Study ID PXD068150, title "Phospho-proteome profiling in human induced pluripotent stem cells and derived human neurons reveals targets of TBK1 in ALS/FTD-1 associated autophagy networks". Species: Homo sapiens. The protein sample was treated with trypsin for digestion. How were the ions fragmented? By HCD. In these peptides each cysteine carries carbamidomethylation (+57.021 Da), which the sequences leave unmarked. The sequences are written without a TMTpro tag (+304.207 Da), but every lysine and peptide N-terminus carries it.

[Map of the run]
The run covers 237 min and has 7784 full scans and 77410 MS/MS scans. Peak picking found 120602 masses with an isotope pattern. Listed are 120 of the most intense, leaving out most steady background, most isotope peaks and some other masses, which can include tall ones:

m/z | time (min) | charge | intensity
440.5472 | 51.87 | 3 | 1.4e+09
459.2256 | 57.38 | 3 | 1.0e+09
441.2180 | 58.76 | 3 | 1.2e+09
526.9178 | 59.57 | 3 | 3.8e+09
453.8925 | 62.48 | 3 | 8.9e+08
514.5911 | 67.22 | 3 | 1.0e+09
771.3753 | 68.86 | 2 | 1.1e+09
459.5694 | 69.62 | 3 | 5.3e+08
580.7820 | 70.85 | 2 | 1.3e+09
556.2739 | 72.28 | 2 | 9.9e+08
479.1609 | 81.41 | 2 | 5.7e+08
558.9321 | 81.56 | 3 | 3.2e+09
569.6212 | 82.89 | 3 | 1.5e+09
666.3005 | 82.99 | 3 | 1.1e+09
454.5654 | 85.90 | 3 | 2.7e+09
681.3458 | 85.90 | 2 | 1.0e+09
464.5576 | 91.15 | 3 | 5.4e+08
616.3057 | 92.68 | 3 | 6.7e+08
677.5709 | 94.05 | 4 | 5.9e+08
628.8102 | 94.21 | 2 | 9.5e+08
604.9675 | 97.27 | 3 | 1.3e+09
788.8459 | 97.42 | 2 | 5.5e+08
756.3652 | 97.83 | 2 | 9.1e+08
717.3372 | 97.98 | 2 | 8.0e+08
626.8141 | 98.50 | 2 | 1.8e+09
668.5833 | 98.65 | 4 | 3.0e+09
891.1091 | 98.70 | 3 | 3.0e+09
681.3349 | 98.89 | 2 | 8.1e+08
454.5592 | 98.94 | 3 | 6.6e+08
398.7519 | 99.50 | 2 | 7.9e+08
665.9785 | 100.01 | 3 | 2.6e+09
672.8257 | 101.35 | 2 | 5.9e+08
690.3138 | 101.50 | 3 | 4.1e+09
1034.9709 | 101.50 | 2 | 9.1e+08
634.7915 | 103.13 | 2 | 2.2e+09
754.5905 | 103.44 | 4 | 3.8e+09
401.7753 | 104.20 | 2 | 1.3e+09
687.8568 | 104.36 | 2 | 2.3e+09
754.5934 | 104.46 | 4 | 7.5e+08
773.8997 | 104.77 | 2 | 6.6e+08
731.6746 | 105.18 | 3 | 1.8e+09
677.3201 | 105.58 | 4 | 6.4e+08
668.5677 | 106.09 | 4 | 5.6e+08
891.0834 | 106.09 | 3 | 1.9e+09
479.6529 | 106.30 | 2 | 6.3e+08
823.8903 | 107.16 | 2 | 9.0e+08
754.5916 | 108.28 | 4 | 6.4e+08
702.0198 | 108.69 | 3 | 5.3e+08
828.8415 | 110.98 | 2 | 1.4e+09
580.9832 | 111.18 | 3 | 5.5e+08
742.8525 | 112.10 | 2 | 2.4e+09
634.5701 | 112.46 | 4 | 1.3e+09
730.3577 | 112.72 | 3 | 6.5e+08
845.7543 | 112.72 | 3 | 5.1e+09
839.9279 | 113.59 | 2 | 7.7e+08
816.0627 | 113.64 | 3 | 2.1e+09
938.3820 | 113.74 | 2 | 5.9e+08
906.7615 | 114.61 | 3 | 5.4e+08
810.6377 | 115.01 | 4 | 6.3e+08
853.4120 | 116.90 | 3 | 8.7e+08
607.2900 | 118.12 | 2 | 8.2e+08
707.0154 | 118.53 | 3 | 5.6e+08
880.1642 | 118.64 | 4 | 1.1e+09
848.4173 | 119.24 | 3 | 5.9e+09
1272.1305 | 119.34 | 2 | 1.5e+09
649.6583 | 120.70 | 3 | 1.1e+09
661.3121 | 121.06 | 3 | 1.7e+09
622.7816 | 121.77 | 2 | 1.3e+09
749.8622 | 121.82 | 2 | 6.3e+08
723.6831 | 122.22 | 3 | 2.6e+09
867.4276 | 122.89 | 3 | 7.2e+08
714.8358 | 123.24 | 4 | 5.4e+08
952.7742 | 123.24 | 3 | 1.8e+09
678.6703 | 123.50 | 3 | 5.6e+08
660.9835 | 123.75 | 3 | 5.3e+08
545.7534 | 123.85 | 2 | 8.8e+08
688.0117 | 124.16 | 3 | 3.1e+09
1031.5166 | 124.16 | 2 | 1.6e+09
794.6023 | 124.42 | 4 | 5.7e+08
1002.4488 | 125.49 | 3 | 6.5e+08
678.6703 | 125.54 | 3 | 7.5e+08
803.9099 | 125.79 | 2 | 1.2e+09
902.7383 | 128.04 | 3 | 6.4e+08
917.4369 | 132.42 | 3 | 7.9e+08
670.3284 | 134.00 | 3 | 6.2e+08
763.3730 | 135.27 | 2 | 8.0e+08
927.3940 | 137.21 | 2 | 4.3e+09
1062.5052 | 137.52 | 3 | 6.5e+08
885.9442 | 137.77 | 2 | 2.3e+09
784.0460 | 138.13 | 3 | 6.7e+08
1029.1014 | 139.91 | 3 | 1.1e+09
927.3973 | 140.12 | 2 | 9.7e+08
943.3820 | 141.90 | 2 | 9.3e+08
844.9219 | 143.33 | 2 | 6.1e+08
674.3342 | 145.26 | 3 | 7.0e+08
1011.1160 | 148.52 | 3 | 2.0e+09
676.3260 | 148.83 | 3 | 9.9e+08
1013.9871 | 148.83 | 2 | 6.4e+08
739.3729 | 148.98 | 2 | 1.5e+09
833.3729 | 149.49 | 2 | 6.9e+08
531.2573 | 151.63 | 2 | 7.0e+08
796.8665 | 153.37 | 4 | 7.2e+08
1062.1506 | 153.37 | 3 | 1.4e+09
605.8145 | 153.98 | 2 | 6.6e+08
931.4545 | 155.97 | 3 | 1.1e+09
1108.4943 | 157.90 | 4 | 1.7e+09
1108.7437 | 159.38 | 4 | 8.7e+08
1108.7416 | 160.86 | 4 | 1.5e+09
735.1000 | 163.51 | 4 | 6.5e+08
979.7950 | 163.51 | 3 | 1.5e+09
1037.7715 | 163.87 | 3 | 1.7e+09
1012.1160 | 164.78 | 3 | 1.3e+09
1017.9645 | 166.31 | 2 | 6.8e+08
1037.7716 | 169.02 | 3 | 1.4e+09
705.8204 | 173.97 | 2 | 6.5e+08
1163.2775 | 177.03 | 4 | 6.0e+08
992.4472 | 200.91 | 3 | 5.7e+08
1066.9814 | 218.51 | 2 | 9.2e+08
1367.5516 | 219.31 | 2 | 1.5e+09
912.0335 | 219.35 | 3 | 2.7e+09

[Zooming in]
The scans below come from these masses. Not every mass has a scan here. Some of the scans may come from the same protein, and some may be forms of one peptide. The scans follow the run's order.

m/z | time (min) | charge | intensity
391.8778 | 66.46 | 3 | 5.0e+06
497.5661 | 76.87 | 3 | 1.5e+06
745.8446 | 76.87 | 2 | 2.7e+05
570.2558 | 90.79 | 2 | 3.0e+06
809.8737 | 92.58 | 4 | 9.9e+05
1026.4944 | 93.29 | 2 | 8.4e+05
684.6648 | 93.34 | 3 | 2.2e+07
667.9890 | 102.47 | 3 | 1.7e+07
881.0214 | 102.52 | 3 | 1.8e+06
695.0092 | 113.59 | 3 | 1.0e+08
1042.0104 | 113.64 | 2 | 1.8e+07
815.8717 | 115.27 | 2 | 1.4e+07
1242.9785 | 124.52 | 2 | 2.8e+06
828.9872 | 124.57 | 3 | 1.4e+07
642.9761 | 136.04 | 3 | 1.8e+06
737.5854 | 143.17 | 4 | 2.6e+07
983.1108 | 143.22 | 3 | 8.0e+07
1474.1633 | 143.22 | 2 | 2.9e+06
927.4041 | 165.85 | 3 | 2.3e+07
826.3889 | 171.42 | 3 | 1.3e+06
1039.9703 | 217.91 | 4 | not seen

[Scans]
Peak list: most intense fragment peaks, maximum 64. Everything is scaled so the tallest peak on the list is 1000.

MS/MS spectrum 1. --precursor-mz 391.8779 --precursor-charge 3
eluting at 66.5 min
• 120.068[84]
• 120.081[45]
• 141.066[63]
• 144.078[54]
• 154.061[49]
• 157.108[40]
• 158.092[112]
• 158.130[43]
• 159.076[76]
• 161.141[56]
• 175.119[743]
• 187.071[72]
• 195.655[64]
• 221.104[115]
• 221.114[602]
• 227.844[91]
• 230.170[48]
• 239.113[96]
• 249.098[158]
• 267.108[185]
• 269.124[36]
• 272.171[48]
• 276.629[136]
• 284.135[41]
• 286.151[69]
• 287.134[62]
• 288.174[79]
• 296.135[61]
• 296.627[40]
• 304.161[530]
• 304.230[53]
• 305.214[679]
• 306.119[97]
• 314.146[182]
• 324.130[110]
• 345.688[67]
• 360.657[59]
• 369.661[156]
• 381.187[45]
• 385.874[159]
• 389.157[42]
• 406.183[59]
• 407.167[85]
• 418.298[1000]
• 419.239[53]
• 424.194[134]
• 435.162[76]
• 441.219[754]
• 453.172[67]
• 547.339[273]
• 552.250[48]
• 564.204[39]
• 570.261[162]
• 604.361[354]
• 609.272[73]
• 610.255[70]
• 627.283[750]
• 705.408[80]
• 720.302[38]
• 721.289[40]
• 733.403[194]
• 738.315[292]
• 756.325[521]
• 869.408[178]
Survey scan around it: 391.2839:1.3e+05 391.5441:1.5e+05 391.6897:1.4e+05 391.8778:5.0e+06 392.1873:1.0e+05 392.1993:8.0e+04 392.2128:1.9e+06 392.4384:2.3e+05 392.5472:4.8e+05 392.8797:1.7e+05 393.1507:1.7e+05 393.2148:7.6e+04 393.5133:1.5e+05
ID: LEGEHER
Assignment confidence: very strong, 99%
Protein: Zinc finger CCCH domain-containing protein 13 (ZC3H13, Q5T200)
Matched peaks: y1 at 175.119; y2 at 304.161; y3 at 441.219; y3++ at 221.114; y4 at 570.261; y5 at 627.283; y5++ at 314.146; y6 at 756.325; b1 at 418.298; b2 at 547.339; b3 at 604.361; b4 at 733.403; y1-H2O at 157.108; y1-NH3 at 158.092; y2-H2O at 286.151; y2-NH3 at 287.134; y3-NH3 at 424.194; y4-H2O at 552.250; y4-H2O++ at 276.629; y5-H2O at 609.272; y5-NH3 at 610.255; y6-H2O at 738.315; y6-H2O++ at 369.661; a4 at 705.408; p-H2O+++ at 385.874; int(EG-CO) at 159.076; int(EG) at 187.071; int(EH-CO) at 239.113; int(EH-H2O) at 249.098; int(EH) at 267.108; int(GEH-H2O) at 306.119; int(GEH) at 324.130; int(EGEH) at 453.172; tag ion at 305.214

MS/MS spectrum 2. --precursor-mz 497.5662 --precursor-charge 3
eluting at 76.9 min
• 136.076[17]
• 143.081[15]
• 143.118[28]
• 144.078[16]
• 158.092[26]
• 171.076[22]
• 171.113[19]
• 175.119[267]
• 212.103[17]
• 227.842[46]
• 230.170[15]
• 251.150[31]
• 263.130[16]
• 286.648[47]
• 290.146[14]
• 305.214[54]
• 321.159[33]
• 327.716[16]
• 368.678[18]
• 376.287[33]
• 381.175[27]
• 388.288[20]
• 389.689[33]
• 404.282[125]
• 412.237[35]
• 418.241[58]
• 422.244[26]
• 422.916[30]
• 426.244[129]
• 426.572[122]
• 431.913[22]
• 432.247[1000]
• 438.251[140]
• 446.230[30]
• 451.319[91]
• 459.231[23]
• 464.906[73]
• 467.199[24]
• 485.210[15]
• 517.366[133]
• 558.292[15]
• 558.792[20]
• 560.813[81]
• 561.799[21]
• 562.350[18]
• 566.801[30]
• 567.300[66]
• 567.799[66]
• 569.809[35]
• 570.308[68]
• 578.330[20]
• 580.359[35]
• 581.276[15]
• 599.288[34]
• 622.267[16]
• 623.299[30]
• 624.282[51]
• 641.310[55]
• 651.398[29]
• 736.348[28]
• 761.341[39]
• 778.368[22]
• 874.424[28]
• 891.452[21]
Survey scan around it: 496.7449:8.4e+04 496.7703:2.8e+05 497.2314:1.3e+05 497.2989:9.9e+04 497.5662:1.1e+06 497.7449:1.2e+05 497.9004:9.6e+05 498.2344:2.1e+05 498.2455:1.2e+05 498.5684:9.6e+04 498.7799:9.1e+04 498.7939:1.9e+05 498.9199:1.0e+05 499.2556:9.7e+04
ID: VLHS[Phospho]GS[Phospho]RDR
Assignment confidence: very strong, 99%
Protein: Zinc finger CCCH domain-containing protein 13 (ZC3H13, Q5T200)
Matched peaks: y1 at 175.119; y2 at 290.146; b1 at 404.282; b2 at 517.366; b3++ at 327.716; y1-NH3 at 158.092; y5-H3PO4++ at 286.648; a1 at 376.287; p-H3PO4+++ at 464.906; tag ion at 305.214

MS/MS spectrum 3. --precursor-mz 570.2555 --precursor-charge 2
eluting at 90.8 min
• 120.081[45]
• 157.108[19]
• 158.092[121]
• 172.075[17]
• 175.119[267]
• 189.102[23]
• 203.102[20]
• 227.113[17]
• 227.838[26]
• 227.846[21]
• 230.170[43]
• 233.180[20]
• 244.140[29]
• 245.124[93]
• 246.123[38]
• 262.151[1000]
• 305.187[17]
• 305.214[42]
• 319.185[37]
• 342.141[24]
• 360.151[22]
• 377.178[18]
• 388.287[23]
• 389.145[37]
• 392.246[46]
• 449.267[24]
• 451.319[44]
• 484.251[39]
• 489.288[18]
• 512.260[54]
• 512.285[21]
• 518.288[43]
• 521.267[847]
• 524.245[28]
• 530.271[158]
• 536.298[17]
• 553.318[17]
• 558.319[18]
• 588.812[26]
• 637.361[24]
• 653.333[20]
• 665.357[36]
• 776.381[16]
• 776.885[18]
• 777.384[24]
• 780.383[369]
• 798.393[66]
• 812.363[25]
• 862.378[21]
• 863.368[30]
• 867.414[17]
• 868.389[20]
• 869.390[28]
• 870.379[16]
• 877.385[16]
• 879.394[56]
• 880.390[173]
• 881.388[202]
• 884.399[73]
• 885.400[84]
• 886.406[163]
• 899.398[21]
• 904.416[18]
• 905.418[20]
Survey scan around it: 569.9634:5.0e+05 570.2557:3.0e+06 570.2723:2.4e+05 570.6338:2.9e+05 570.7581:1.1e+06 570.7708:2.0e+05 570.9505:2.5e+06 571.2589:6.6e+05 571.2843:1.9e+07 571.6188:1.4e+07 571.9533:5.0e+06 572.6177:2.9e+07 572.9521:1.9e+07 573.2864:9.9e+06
ID: SGS[Phospho]FDSR
Assignment confidence: very strong, 99%
Protein: Zinc finger CCCH domain-containing protein 13 (ZC3H13, Q5T200)
Matched peaks: y1 at 175.119; y2 at 262.151; y3 at 377.178; y4 at 524.245; b1 at 392.246; b2 at 449.267; y1-H2O at 157.108; y1-NH3 at 158.092; y2-H2O at 244.140; y2-NH3 at 245.124; y3-NH3 at 360.151; b3-H3PO4 at 518.288; b4-H3PO4 at 665.357; b5-H3PO4 at 780.383; b6-H3PO4 at 867.414; p-H3PO4++ at 521.267; Imm-F at 120.081; tag ion at 305.214

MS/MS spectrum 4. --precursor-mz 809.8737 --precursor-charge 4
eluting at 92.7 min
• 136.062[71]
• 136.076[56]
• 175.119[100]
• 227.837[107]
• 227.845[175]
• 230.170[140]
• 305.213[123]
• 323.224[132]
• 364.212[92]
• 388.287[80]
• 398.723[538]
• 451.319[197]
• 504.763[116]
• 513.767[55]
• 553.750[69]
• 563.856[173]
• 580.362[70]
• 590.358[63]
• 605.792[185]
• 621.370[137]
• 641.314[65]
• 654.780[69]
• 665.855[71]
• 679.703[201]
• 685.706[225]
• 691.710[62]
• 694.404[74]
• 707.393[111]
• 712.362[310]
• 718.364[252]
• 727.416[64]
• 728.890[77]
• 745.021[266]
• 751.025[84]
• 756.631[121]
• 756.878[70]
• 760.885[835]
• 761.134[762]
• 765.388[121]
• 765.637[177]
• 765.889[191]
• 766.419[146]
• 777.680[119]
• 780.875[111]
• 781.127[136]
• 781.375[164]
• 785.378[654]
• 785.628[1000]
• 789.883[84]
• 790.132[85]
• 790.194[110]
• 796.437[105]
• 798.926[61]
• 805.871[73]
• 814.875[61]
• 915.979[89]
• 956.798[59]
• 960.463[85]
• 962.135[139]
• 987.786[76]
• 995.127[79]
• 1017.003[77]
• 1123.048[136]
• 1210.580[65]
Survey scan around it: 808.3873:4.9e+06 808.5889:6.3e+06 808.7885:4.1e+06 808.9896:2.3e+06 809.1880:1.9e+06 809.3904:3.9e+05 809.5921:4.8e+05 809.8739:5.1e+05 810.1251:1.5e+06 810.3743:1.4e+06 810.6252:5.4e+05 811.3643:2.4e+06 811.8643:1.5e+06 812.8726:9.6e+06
ID: REHS[Phospho]PDSDAYNS[Phospho]GDDKNEK
Assignment confidence: very strong, 99%
Protein: Zinc finger CCCH domain-containing protein 13 (ZC3H13, Q5T200)
Matched peaks: y1 at 451.319; y2 at 580.362; y3 at 694.404; y4++ at 563.856; y5++ at 621.370; y7++ at 707.393; b2 at 590.358; b3 at 727.416; b3++ at 364.212; b6++ at 553.750; b8++ at 654.780; y9-H3PO4++ at 798.926; y11-H3PO4++ at 915.979; y13-H3PO4++ at 1017.003; y15-H3PO4++ at 1123.048; b4-H3PO4 at 796.437; b4-H3PO4++ at 398.723; b6-H3PO4++ at 504.763; b8-H3PO4 at 1210.580; b8-H3PO4++ at 605.792; b9-H3PO4++ at 641.314; p-H3PO4++++ at 785.378; Imm-Y at 136.076; tag ion at 305.213; p-H3PO4++++ M+1 at 785.628

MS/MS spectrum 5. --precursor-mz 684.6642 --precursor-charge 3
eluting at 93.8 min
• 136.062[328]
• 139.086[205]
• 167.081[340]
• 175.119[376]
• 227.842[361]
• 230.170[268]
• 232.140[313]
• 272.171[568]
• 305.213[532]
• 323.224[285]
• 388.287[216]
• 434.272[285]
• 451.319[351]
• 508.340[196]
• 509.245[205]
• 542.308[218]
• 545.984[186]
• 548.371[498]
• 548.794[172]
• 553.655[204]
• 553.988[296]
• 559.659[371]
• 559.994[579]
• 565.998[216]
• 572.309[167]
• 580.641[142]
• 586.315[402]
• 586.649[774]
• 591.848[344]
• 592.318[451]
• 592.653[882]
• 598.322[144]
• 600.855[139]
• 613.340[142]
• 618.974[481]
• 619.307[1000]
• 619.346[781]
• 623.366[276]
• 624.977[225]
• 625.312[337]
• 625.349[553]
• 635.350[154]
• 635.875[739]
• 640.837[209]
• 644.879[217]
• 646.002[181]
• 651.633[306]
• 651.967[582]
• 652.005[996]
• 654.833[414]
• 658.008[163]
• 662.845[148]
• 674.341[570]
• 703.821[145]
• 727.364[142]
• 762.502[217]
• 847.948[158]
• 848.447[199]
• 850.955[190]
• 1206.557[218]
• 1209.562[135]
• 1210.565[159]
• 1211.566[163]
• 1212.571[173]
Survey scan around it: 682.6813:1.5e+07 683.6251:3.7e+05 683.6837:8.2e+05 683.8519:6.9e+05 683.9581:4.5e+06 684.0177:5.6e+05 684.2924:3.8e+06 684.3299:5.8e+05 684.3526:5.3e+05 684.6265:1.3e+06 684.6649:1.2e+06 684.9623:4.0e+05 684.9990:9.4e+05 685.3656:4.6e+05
ID: NEGS[Phospho]PSPRQS[Phospho]PK
Assignment confidence: very strong, 98%
Protein: Zinc finger CCCH domain-containing protein 13 (ZC3H13, Q5T200)
Matched peaks: y1 at 451.319; y2 at 548.371; y6++ at 548.794; y8++ at 640.837; b8 at 1209.562; y8-H3PO4++ at 591.848; b4-H3PO4 at 674.341; b10-H3PO4++ at 703.821; p-H3PO4+++ at 652.005; tag ion at 305.213; b8 M+1 at 1210.565; b8 M+2 at 1211.566; b8 M+3 at 1212.571

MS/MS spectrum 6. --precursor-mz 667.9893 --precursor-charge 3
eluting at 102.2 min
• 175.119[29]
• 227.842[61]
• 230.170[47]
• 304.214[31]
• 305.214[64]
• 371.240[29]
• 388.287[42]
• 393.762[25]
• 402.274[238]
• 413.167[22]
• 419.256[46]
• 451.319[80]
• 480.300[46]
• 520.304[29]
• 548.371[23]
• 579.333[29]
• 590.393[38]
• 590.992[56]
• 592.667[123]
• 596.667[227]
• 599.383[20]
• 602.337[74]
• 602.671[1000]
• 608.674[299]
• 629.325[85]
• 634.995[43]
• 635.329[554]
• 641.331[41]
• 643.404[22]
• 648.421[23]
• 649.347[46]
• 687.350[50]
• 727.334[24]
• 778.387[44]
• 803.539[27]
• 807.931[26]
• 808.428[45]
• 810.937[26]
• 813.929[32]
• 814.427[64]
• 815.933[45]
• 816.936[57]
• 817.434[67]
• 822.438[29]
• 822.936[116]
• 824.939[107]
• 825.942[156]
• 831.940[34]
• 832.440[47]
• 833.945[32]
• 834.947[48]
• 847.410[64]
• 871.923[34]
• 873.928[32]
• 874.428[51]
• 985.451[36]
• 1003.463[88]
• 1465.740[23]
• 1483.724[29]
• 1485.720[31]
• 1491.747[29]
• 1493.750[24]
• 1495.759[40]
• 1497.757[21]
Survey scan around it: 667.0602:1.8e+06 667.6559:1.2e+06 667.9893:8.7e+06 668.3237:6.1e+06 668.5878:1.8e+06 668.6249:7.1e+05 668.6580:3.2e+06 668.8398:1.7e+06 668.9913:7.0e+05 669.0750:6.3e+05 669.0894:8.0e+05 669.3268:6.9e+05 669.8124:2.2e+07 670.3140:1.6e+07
ID: NTEES[Phospho]SS[Phospho]PVRK
Assignment confidence: moderate, 80%
Alternatives: NTEES[Phospho]S[Phospho]SPVRK - very weak, 20%
Protein: Zinc finger CCCH domain-containing protein 13 (ZC3H13, Q5T200)
Matched peaks under the best match: y1 at 451.319; y2++ at 304.214; y4 at 803.539; y4++ at 402.274; b1 at 419.256; b2 at 520.304; b3 at 649.347; b4 at 778.387; y2-NH3 at 590.393; y4-NH3++ at 393.762; y6-H3PO4++ at 480.300; y10-H3PO4 at 1485.720; b5-H3PO4 at 847.410; b10-H3PO4++ at 727.334; p-H3PO4+++ at 635.329; tag ion at 305.214

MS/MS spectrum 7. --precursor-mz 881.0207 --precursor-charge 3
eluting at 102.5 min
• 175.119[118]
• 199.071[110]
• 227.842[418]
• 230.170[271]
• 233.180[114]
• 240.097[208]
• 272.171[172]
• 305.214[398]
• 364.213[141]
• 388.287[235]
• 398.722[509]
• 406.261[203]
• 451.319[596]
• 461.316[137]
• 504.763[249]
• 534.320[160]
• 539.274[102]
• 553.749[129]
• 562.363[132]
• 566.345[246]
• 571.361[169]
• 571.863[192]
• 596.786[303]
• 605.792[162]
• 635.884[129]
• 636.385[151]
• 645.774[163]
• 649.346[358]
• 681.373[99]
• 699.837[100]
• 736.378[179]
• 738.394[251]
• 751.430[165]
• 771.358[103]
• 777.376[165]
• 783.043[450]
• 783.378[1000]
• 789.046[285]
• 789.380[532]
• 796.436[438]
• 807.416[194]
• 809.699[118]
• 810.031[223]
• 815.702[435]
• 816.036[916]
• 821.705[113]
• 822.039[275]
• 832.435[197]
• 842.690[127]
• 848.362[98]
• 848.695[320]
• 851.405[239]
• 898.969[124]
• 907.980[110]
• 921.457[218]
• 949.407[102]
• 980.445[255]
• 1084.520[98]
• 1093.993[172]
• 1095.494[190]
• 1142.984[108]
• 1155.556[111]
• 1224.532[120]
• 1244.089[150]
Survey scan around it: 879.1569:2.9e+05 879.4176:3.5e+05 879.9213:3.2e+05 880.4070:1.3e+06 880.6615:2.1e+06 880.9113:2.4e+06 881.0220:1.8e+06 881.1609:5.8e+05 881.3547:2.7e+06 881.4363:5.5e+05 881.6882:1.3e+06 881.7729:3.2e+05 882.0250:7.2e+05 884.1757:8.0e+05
Compared with scan 4, this peptide measures about 595.43 Da lighter. Recurring here: scan 4's b3++, b6++ and y1.
ID: REHS[Phospho]PDS[Phospho]DAYNS[Phospho]GDDK
Assignment confidence: very strong, 99%
Protein: Zinc finger CCCH domain-containing protein 13 (ZC3H13, Q5T200)
Matched peaks: y1 at 451.319; y2 at 566.345; y3 at 681.373; y4 at 738.394; b1 at 461.316; b3++ at 364.213; b6++ at 553.749; y5-H3PO4 at 807.416; y6-H3PO4 at 921.457; y7-H3PO4 at 1084.520; y8-H3PO4 at 1155.556; b4-H3PO4 at 796.436; b4-H3PO4++ at 398.722; b6-H3PO4++ at 504.763; b8-H3PO4++ at 645.774; a2 at 562.363; p-H3PO4+++ at 848.362; tag ion at 305.214

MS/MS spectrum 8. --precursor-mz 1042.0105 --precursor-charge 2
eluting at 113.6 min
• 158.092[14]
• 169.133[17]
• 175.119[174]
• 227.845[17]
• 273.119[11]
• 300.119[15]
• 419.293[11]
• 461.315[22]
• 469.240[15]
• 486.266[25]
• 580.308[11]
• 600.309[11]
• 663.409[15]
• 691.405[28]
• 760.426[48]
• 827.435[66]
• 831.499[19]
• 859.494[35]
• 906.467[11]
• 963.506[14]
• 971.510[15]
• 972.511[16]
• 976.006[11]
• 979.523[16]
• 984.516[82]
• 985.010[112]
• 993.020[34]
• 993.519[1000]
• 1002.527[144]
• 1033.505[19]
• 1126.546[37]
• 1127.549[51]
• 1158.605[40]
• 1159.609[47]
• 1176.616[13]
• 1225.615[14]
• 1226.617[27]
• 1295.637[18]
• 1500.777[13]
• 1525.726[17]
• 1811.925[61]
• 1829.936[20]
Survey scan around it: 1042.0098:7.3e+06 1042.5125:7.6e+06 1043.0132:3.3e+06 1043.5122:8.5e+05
ID: RTES[Phospho]VPSDINNPVDR
Assignment confidence: strong, 95%
Protein: Kinase suppressor of Ras 1 (KSR1, Q8IVT5)
Matched peaks: y1 at 175.119; y4 at 486.266; y5 at 600.309; y7 at 827.435; y10 at 1126.546; y11 at 1225.615; b1 at 461.315; b3 at 691.405; y1-NH3 at 158.092; y2-NH3 at 273.119; y4-NH3 at 469.240; b4-H3PO4 at 760.426; b5-H3PO4 at 859.494; b8-H3PO4 at 1158.605; a3 at 663.409; p-H3PO4++ at 993.020; int(PSD) at 300.119; y10 M+1 at 1127.549; b8-H3PO4 M+1 at 1159.609

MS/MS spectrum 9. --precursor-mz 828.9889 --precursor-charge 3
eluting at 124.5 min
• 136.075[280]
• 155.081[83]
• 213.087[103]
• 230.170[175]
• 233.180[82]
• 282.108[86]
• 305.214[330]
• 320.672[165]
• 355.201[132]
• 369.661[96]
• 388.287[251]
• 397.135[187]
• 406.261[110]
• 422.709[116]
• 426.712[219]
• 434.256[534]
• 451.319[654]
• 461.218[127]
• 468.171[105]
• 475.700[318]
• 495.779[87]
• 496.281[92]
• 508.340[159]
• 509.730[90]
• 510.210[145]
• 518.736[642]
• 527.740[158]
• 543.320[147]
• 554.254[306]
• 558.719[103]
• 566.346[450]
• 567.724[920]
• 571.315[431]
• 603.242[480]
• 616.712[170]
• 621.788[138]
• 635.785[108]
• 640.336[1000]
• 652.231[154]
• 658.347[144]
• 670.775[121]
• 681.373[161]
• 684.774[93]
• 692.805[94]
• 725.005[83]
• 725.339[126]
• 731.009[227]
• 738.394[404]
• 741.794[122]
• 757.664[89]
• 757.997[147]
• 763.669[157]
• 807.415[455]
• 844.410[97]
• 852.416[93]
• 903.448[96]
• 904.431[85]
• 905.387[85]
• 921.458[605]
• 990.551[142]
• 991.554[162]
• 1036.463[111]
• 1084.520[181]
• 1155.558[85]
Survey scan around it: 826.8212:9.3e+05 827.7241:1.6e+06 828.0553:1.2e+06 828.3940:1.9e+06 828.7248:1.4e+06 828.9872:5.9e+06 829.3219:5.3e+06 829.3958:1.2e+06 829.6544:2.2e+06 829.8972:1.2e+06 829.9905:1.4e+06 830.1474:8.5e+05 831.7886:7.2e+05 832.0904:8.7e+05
Compared with scan 7, this peptide measures about 156.10 Da lighter. Recurring here: scan 7's y1, y2, y3 and y4. Shifted by that mass, divided by the ion's charge: that scan's b6++ to 475.700 (b5++ here).
ID: EHS[Phospho]PDS[Phospho]DAYNS[Phospho]GDDK
Assignment confidence: very strong, 98%
Protein: Zinc finger CCCH domain-containing protein 13 (ZC3H13, Q5T200)
Matched peaks: y1 at 451.319; y2 at 566.346; y3 at 681.373; y4 at 738.394; y5 at 905.387; b1 at 434.256; b2 at 571.315; b3++ at 369.661; b5++ at 475.700; b7++ at 616.712; b8++ at 652.231; y5-H3PO4 at 807.415; y6-H3PO4 at 921.458; y7-H3PO4 at 1084.520; y8-H3PO4 at 1155.558; b3-H3PO4 at 640.336; b3-H3PO4++ at 320.672; b5-H3PO4 at 852.416; b5-H3PO4++ at 426.712; b6-H3PO4++ at 510.210; b7-H3PO4++ at 567.724; b8-H3PO4++ at 603.242; b10-H3PO4++ at 741.794; a1 at 406.261; a2 at 543.320; int(PD) at 213.087; Imm-Y at 136.075; tag ion at 305.214

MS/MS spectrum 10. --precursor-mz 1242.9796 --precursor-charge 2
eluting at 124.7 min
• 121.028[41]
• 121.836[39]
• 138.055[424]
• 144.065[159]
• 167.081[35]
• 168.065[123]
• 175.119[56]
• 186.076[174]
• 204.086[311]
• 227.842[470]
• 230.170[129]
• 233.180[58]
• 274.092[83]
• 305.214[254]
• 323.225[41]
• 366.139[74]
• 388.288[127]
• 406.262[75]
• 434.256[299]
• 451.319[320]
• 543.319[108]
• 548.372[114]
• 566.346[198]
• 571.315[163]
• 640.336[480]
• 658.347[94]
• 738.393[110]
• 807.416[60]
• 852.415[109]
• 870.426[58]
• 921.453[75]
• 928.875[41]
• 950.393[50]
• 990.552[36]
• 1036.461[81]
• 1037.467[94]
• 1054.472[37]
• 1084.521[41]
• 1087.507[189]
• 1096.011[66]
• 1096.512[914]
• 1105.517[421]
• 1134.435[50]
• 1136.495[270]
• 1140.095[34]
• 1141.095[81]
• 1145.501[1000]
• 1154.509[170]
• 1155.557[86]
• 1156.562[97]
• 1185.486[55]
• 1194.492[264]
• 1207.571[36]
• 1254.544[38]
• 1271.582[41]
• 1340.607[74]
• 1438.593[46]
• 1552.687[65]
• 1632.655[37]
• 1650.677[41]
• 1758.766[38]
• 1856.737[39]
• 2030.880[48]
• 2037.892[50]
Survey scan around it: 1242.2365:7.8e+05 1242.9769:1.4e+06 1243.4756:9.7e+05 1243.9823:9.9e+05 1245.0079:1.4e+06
Same neutral mass as scan 9, at another charge and at about the same time. Shared peaks include that scan's b1, b2, y1, y2 and y4.
ID: EHS[Phospho]PDS[Phospho]DAYNS[Phospho]GDDK
Assignment confidence: very strong, 98%
Protein: Zinc finger CCCH domain-containing protein 13 (ZC3H13, Q5T200)
Matched peaks: y1 at 451.319; y2 at 566.346; y4 at 738.393; b1 at 434.256; b2 at 571.315; b5 at 950.393; y5-H3PO4 at 807.416; y6-H3PO4 at 921.453; y7-H3PO4 at 1084.521; y8-H3PO4 at 1155.557; b3-H3PO4 at 640.336; b5-H3PO4 at 852.415; b7-H3PO4 at 1134.435; a1 at 406.262; a2 at 543.319; tag ion at 305.214; y8-H3PO4 M+1 at 1156.562

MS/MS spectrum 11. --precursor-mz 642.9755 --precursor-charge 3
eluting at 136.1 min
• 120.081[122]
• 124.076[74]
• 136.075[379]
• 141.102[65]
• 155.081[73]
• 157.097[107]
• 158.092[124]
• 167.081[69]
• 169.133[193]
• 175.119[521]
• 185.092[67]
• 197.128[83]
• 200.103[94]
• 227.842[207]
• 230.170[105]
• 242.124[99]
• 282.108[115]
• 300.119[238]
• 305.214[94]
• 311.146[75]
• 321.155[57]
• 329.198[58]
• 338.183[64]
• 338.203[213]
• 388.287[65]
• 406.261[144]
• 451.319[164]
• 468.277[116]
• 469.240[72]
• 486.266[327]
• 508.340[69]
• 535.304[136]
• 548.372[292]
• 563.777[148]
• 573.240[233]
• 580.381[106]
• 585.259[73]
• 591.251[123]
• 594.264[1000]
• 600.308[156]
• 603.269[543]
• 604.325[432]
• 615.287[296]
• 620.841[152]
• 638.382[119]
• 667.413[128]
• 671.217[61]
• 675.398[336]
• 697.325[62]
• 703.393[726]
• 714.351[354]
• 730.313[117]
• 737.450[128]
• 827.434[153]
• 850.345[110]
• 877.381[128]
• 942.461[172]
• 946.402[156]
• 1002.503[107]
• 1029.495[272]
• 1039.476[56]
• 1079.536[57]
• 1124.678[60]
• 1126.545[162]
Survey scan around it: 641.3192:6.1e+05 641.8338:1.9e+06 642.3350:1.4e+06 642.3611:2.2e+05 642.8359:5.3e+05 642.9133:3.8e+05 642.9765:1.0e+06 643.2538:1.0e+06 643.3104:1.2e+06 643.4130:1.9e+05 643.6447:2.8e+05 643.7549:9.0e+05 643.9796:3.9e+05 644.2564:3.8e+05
Against scan 8, the neutral mass is about 156.10 Da lighter. Recurring here: scan 8's y1, y4, y5, y7 and y10. Shifted by that mass: that scan's b3 to 535.304 (b2 here).
ID: TES[Phospho]VPSDINNPVDR
Assignment confidence: very strong, 99%
Protein: Kinase suppressor of Ras 1 (KSR1, Q8IVT5)
Matched peaks: y1 at 175.119; y4 at 486.266; y5 at 600.308; y6 at 714.351; y7 at 827.434; y8 at 942.461; y9 at 1029.495; y10 at 1126.545; y10++ at 563.777; b1 at 406.261; b2 at 535.304; y1-NH3 at 158.092; y4-NH3 at 469.240; y6-NH3 at 697.325; b3-H3PO4 at 604.325; b4-H3PO4 at 703.393; b7-H3PO4 at 1002.503; int(PSD-H2O) at 282.108; int(PSD) at 300.119; tag ion at 305.214

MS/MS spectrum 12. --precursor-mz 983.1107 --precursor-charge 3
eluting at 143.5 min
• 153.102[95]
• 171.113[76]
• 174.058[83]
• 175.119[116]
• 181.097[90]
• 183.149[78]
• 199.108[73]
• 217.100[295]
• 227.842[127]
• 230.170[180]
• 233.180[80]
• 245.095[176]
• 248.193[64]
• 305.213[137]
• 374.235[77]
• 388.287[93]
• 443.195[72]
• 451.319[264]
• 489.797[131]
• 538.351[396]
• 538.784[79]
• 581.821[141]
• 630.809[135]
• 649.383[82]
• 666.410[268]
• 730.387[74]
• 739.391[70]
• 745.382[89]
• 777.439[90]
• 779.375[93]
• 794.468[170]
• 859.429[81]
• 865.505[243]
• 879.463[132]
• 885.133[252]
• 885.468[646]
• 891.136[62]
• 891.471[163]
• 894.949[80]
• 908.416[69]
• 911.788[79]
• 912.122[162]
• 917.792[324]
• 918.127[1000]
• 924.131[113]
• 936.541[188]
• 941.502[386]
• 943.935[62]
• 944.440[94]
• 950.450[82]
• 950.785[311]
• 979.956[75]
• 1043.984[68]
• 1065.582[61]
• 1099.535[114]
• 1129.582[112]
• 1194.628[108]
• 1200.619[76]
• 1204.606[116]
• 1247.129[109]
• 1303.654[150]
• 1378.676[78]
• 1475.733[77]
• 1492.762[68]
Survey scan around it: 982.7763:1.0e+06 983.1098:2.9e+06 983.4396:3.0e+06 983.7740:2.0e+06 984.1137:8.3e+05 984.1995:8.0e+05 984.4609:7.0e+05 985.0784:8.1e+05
ID: S[Phospho]KGDS[Phospho]DIS[Phospho]DEEAAQQSK
Assignment confidence: very strong, 98%
Protein: Zinc finger CCCH domain-containing protein 13 (ZC3H13, Q5T200)
Matched peaks: y1 at 451.319; y2 at 538.351; y3 at 666.410; y4 at 794.468; y5 at 865.505; y6 at 936.541; y7 at 1065.582; y8 at 1194.628; b4++ at 538.784; y3-NH3 at 649.383; y4-NH3 at 777.439; y10-H3PO4 at 1378.676; b4-H3PO4++ at 489.797; b6-H3PO4++ at 630.809; p-H3PO4+++ at 950.450; tag ion at 305.213

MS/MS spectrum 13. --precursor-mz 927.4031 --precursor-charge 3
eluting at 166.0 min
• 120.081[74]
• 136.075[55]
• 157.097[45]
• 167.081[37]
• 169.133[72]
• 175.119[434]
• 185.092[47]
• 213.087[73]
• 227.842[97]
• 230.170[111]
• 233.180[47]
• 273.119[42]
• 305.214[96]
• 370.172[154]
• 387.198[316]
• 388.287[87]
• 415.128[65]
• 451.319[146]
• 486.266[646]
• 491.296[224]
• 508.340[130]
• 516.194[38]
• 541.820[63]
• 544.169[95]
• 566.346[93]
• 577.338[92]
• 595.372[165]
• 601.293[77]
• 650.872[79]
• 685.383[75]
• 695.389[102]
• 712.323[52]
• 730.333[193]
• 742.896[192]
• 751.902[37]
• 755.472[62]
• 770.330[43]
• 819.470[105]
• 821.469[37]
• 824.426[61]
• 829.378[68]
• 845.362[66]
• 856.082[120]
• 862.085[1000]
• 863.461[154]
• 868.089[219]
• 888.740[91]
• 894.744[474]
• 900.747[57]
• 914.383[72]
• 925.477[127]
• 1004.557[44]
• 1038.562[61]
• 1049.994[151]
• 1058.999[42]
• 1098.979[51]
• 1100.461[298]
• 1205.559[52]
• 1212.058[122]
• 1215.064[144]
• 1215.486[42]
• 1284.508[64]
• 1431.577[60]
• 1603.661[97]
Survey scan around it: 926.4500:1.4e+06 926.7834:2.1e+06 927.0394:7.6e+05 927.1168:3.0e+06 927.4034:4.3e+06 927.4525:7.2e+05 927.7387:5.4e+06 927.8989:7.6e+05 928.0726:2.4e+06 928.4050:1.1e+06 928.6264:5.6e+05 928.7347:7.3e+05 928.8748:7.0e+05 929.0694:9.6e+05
ID: KEDTAFS[Phospho]DWS[Phospho]DEDVPDR
Assignment confidence: very strong, 99%
Protein: Zinc finger CCCH domain-containing protein 13 (ZC3H13, Q5T200)
Matched peaks: y1 at 175.119; y3 at 387.198; y4 at 486.266; y5 at 601.293; y6 at 730.333; y7 at 845.362; b3++ at 491.296; b4++ at 541.820; b5++ at 577.338; b6++ at 650.872; y2-NH3 at 273.119; y3-NH3 at 370.172; y6-H2O at 712.323; y8-H3PO4 at 914.383; y9-H3PO4 at 1100.461; y10-H3PO4 at 1215.486; b7-H3PO4++ at 685.383; b8-H3PO4++ at 742.896; b13-H3PO4++ at 1098.979; p-H3PO4+++ at 894.744; int(PD-CO) at 185.092; int(PD) at 213.087; Imm-F at 120.081; tag ion at 305.214

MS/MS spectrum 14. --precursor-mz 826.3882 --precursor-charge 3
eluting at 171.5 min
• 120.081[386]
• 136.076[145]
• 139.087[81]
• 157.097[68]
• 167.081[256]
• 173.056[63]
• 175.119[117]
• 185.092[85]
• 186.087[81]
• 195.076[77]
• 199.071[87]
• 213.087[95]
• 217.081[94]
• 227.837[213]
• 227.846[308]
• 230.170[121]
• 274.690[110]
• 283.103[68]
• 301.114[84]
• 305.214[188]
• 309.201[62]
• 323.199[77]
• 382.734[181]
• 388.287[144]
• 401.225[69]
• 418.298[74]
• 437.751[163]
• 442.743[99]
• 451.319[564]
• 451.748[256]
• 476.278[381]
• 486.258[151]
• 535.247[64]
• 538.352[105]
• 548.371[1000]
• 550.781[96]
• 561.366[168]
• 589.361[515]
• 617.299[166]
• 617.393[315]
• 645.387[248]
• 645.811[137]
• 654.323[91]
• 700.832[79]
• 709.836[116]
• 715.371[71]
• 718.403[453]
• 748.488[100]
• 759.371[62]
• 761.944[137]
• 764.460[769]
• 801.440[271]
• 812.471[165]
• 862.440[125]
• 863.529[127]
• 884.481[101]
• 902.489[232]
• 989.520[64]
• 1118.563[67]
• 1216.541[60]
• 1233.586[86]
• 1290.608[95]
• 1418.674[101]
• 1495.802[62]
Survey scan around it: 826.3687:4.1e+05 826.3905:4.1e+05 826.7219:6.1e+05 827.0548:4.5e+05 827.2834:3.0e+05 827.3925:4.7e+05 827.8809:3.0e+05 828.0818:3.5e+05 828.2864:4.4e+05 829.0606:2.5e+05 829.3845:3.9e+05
ID: GNIET[Phospho]TSEDGQVFS[Phospho]PK
Assignment confidence: strong, 90%
Alternatives: GNIETT[Phospho]SEDGQVFS[Phospho]PK - very weak, 5%
Protein: Zinc finger CCCH domain-containing protein 13 (ZC3H13, Q5T200)
Matched peaks under the best match: y1 at 451.319; y2 at 548.371; y2++ at 274.690; y3 at 715.371; y4 at 862.440; b2 at 476.278; b3 at 589.361; b4 at 718.403; b8 at 1216.541; y3-H3PO4 at 617.393; y3-H3PO4++ at 309.201; y4-H3PO4 at 764.460; y4-H3PO4++ at 382.734; y5-H3PO4 at 863.529; b5-H3PO4 at 801.440; b6-H3PO4 at 902.489; b7-H3PO4 at 989.520; b8-H3PO4 at 1118.563; b9-H3PO4 at 1233.586; b10-H3PO4 at 1290.608; b11-H3PO4 at 1418.674; a3 at 561.366; int(DG) at 173.056; int(GQ) at 186.087; int(SE-H2O) at 199.071; int(SE) at 217.081; int(DGQ) at 301.114; Imm-F at 120.081; tag ion at 305.214

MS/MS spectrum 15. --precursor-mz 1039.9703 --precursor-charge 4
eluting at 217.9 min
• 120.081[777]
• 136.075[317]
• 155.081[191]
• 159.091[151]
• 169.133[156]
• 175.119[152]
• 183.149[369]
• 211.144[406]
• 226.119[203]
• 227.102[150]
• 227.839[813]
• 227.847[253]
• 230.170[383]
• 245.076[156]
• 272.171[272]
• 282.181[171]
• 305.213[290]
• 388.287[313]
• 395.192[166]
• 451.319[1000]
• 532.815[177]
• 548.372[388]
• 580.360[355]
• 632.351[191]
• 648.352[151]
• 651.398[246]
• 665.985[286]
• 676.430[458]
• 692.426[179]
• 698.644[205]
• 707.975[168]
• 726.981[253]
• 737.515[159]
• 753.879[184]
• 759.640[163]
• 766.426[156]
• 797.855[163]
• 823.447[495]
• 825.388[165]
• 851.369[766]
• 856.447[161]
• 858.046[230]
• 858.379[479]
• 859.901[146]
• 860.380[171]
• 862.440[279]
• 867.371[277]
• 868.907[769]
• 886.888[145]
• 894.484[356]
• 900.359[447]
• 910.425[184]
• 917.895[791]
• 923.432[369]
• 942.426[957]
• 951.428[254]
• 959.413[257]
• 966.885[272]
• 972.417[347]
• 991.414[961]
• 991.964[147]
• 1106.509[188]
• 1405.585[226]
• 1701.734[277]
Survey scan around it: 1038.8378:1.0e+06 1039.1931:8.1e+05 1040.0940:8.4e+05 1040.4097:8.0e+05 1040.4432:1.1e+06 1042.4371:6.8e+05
ID: LDDAHS[Phospho]LGSGAGEGYEPIS[Phospho]DDELDEILAGDAEK
Assignment confidence: weak, 50%
Alternatives: LDDAHSLGS[Phospho]GAGEGYEPIS[Phospho]DDELDEILAGDAEK - weak, 40%
Protein: Zinc finger CCCH domain-containing protein 13 (ZC3H13, Q5T200)
Matched peaks under the best match: y1 at 451.319; y2 at 580.360; y3 at 651.398; y4 at 766.426; y5 at 823.447; y6 at 894.484; b3 at 648.352; b5 at 856.447; b13++ at 797.855; b16++ at 972.417; b16-H3PO4++ at 923.432; Imm-Y at 136.075; tag ion at 305.213

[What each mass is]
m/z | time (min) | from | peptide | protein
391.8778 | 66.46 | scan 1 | LEGEHER | ZC3H13
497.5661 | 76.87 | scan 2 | VLHS[Phospho]GS[Phospho]RDR | ZC3H13
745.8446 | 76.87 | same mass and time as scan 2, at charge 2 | VLHS[Phospho]GS[Phospho]RDR | ZC3H13
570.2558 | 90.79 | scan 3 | SGS[Phospho]FDSR | ZC3H13
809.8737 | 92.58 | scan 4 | REHS[Phospho]PDSDAYNS[Phospho]GDDKNEK | ZC3H13
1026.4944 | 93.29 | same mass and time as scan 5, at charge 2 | NEGS[Phospho]PSPRQS[Phospho]PK | ZC3H13
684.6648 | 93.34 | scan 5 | NEGS[Phospho]PSPRQS[Phospho]PK | ZC3H13
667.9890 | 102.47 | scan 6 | NTEES[Phospho]SS[Phospho]PVRK (site uncertain) | ZC3H13
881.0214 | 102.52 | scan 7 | REHS[Phospho]PDS[Phospho]DAYNS[Phospho]GDDK | ZC3H13
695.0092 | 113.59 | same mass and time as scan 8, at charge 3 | RTES[Phospho]VPSDINNPVDR | KSR1
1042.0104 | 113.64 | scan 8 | RTES[Phospho]VPSDINNPVDR | KSR1
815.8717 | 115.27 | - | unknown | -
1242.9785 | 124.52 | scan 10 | EHS[Phospho]PDS[Phospho]DAYNS[Phospho]GDDK | ZC3H13
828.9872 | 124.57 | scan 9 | EHS[Phospho]PDS[Phospho]DAYNS[Phospho]GDDK | ZC3H13
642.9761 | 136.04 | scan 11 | TES[Phospho]VPSDINNPVDR | KSR1
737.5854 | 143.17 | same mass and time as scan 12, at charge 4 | S[Phospho]KGDS[Phospho]DIS[Phospho]DEEAAQQSK | ZC3H13
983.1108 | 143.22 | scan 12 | S[Phospho]KGDS[Phospho]DIS[Phospho]DEEAAQQSK | ZC3H13
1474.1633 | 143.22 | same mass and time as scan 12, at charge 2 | S[Phospho]KGDS[Phospho]DIS[Phospho]DEEAAQQSK | ZC3H13
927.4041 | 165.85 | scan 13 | KEDTAFS[Phospho]DWS[Phospho]DEDVPDR | ZC3H13
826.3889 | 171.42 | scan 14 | GNIET[Phospho]TSEDGQVFS[Phospho]PK (site uncertain) | ZC3H13
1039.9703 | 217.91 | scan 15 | LDDAHS[Phospho]LGSGAGEGYEPIS[Phospho]DDELDEILAGDAEK (site uncertain) | ZC3H13

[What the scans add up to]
- Scans 1, 2, 3, 4, 5, 6, 7, 9, 10, 12, 13, 14 and 15: 12 peptides of Zinc finger CCCH domain-containing protein 13 (ZC3H13, Q5T200). These scans cover residues 104-114, 828-839, 842-860, 980-995, 1010-1026, 1059-1075, 1227-1235, 1290-1296, 1394-1400 and 1447-1479 of its 1668 residues.
- Scans 8 and 11: 2 peptides of Kinase suppressor of Ras 1 (KSR1, Q8IVT5). These scans cover residues 403-417 of its 923 residues.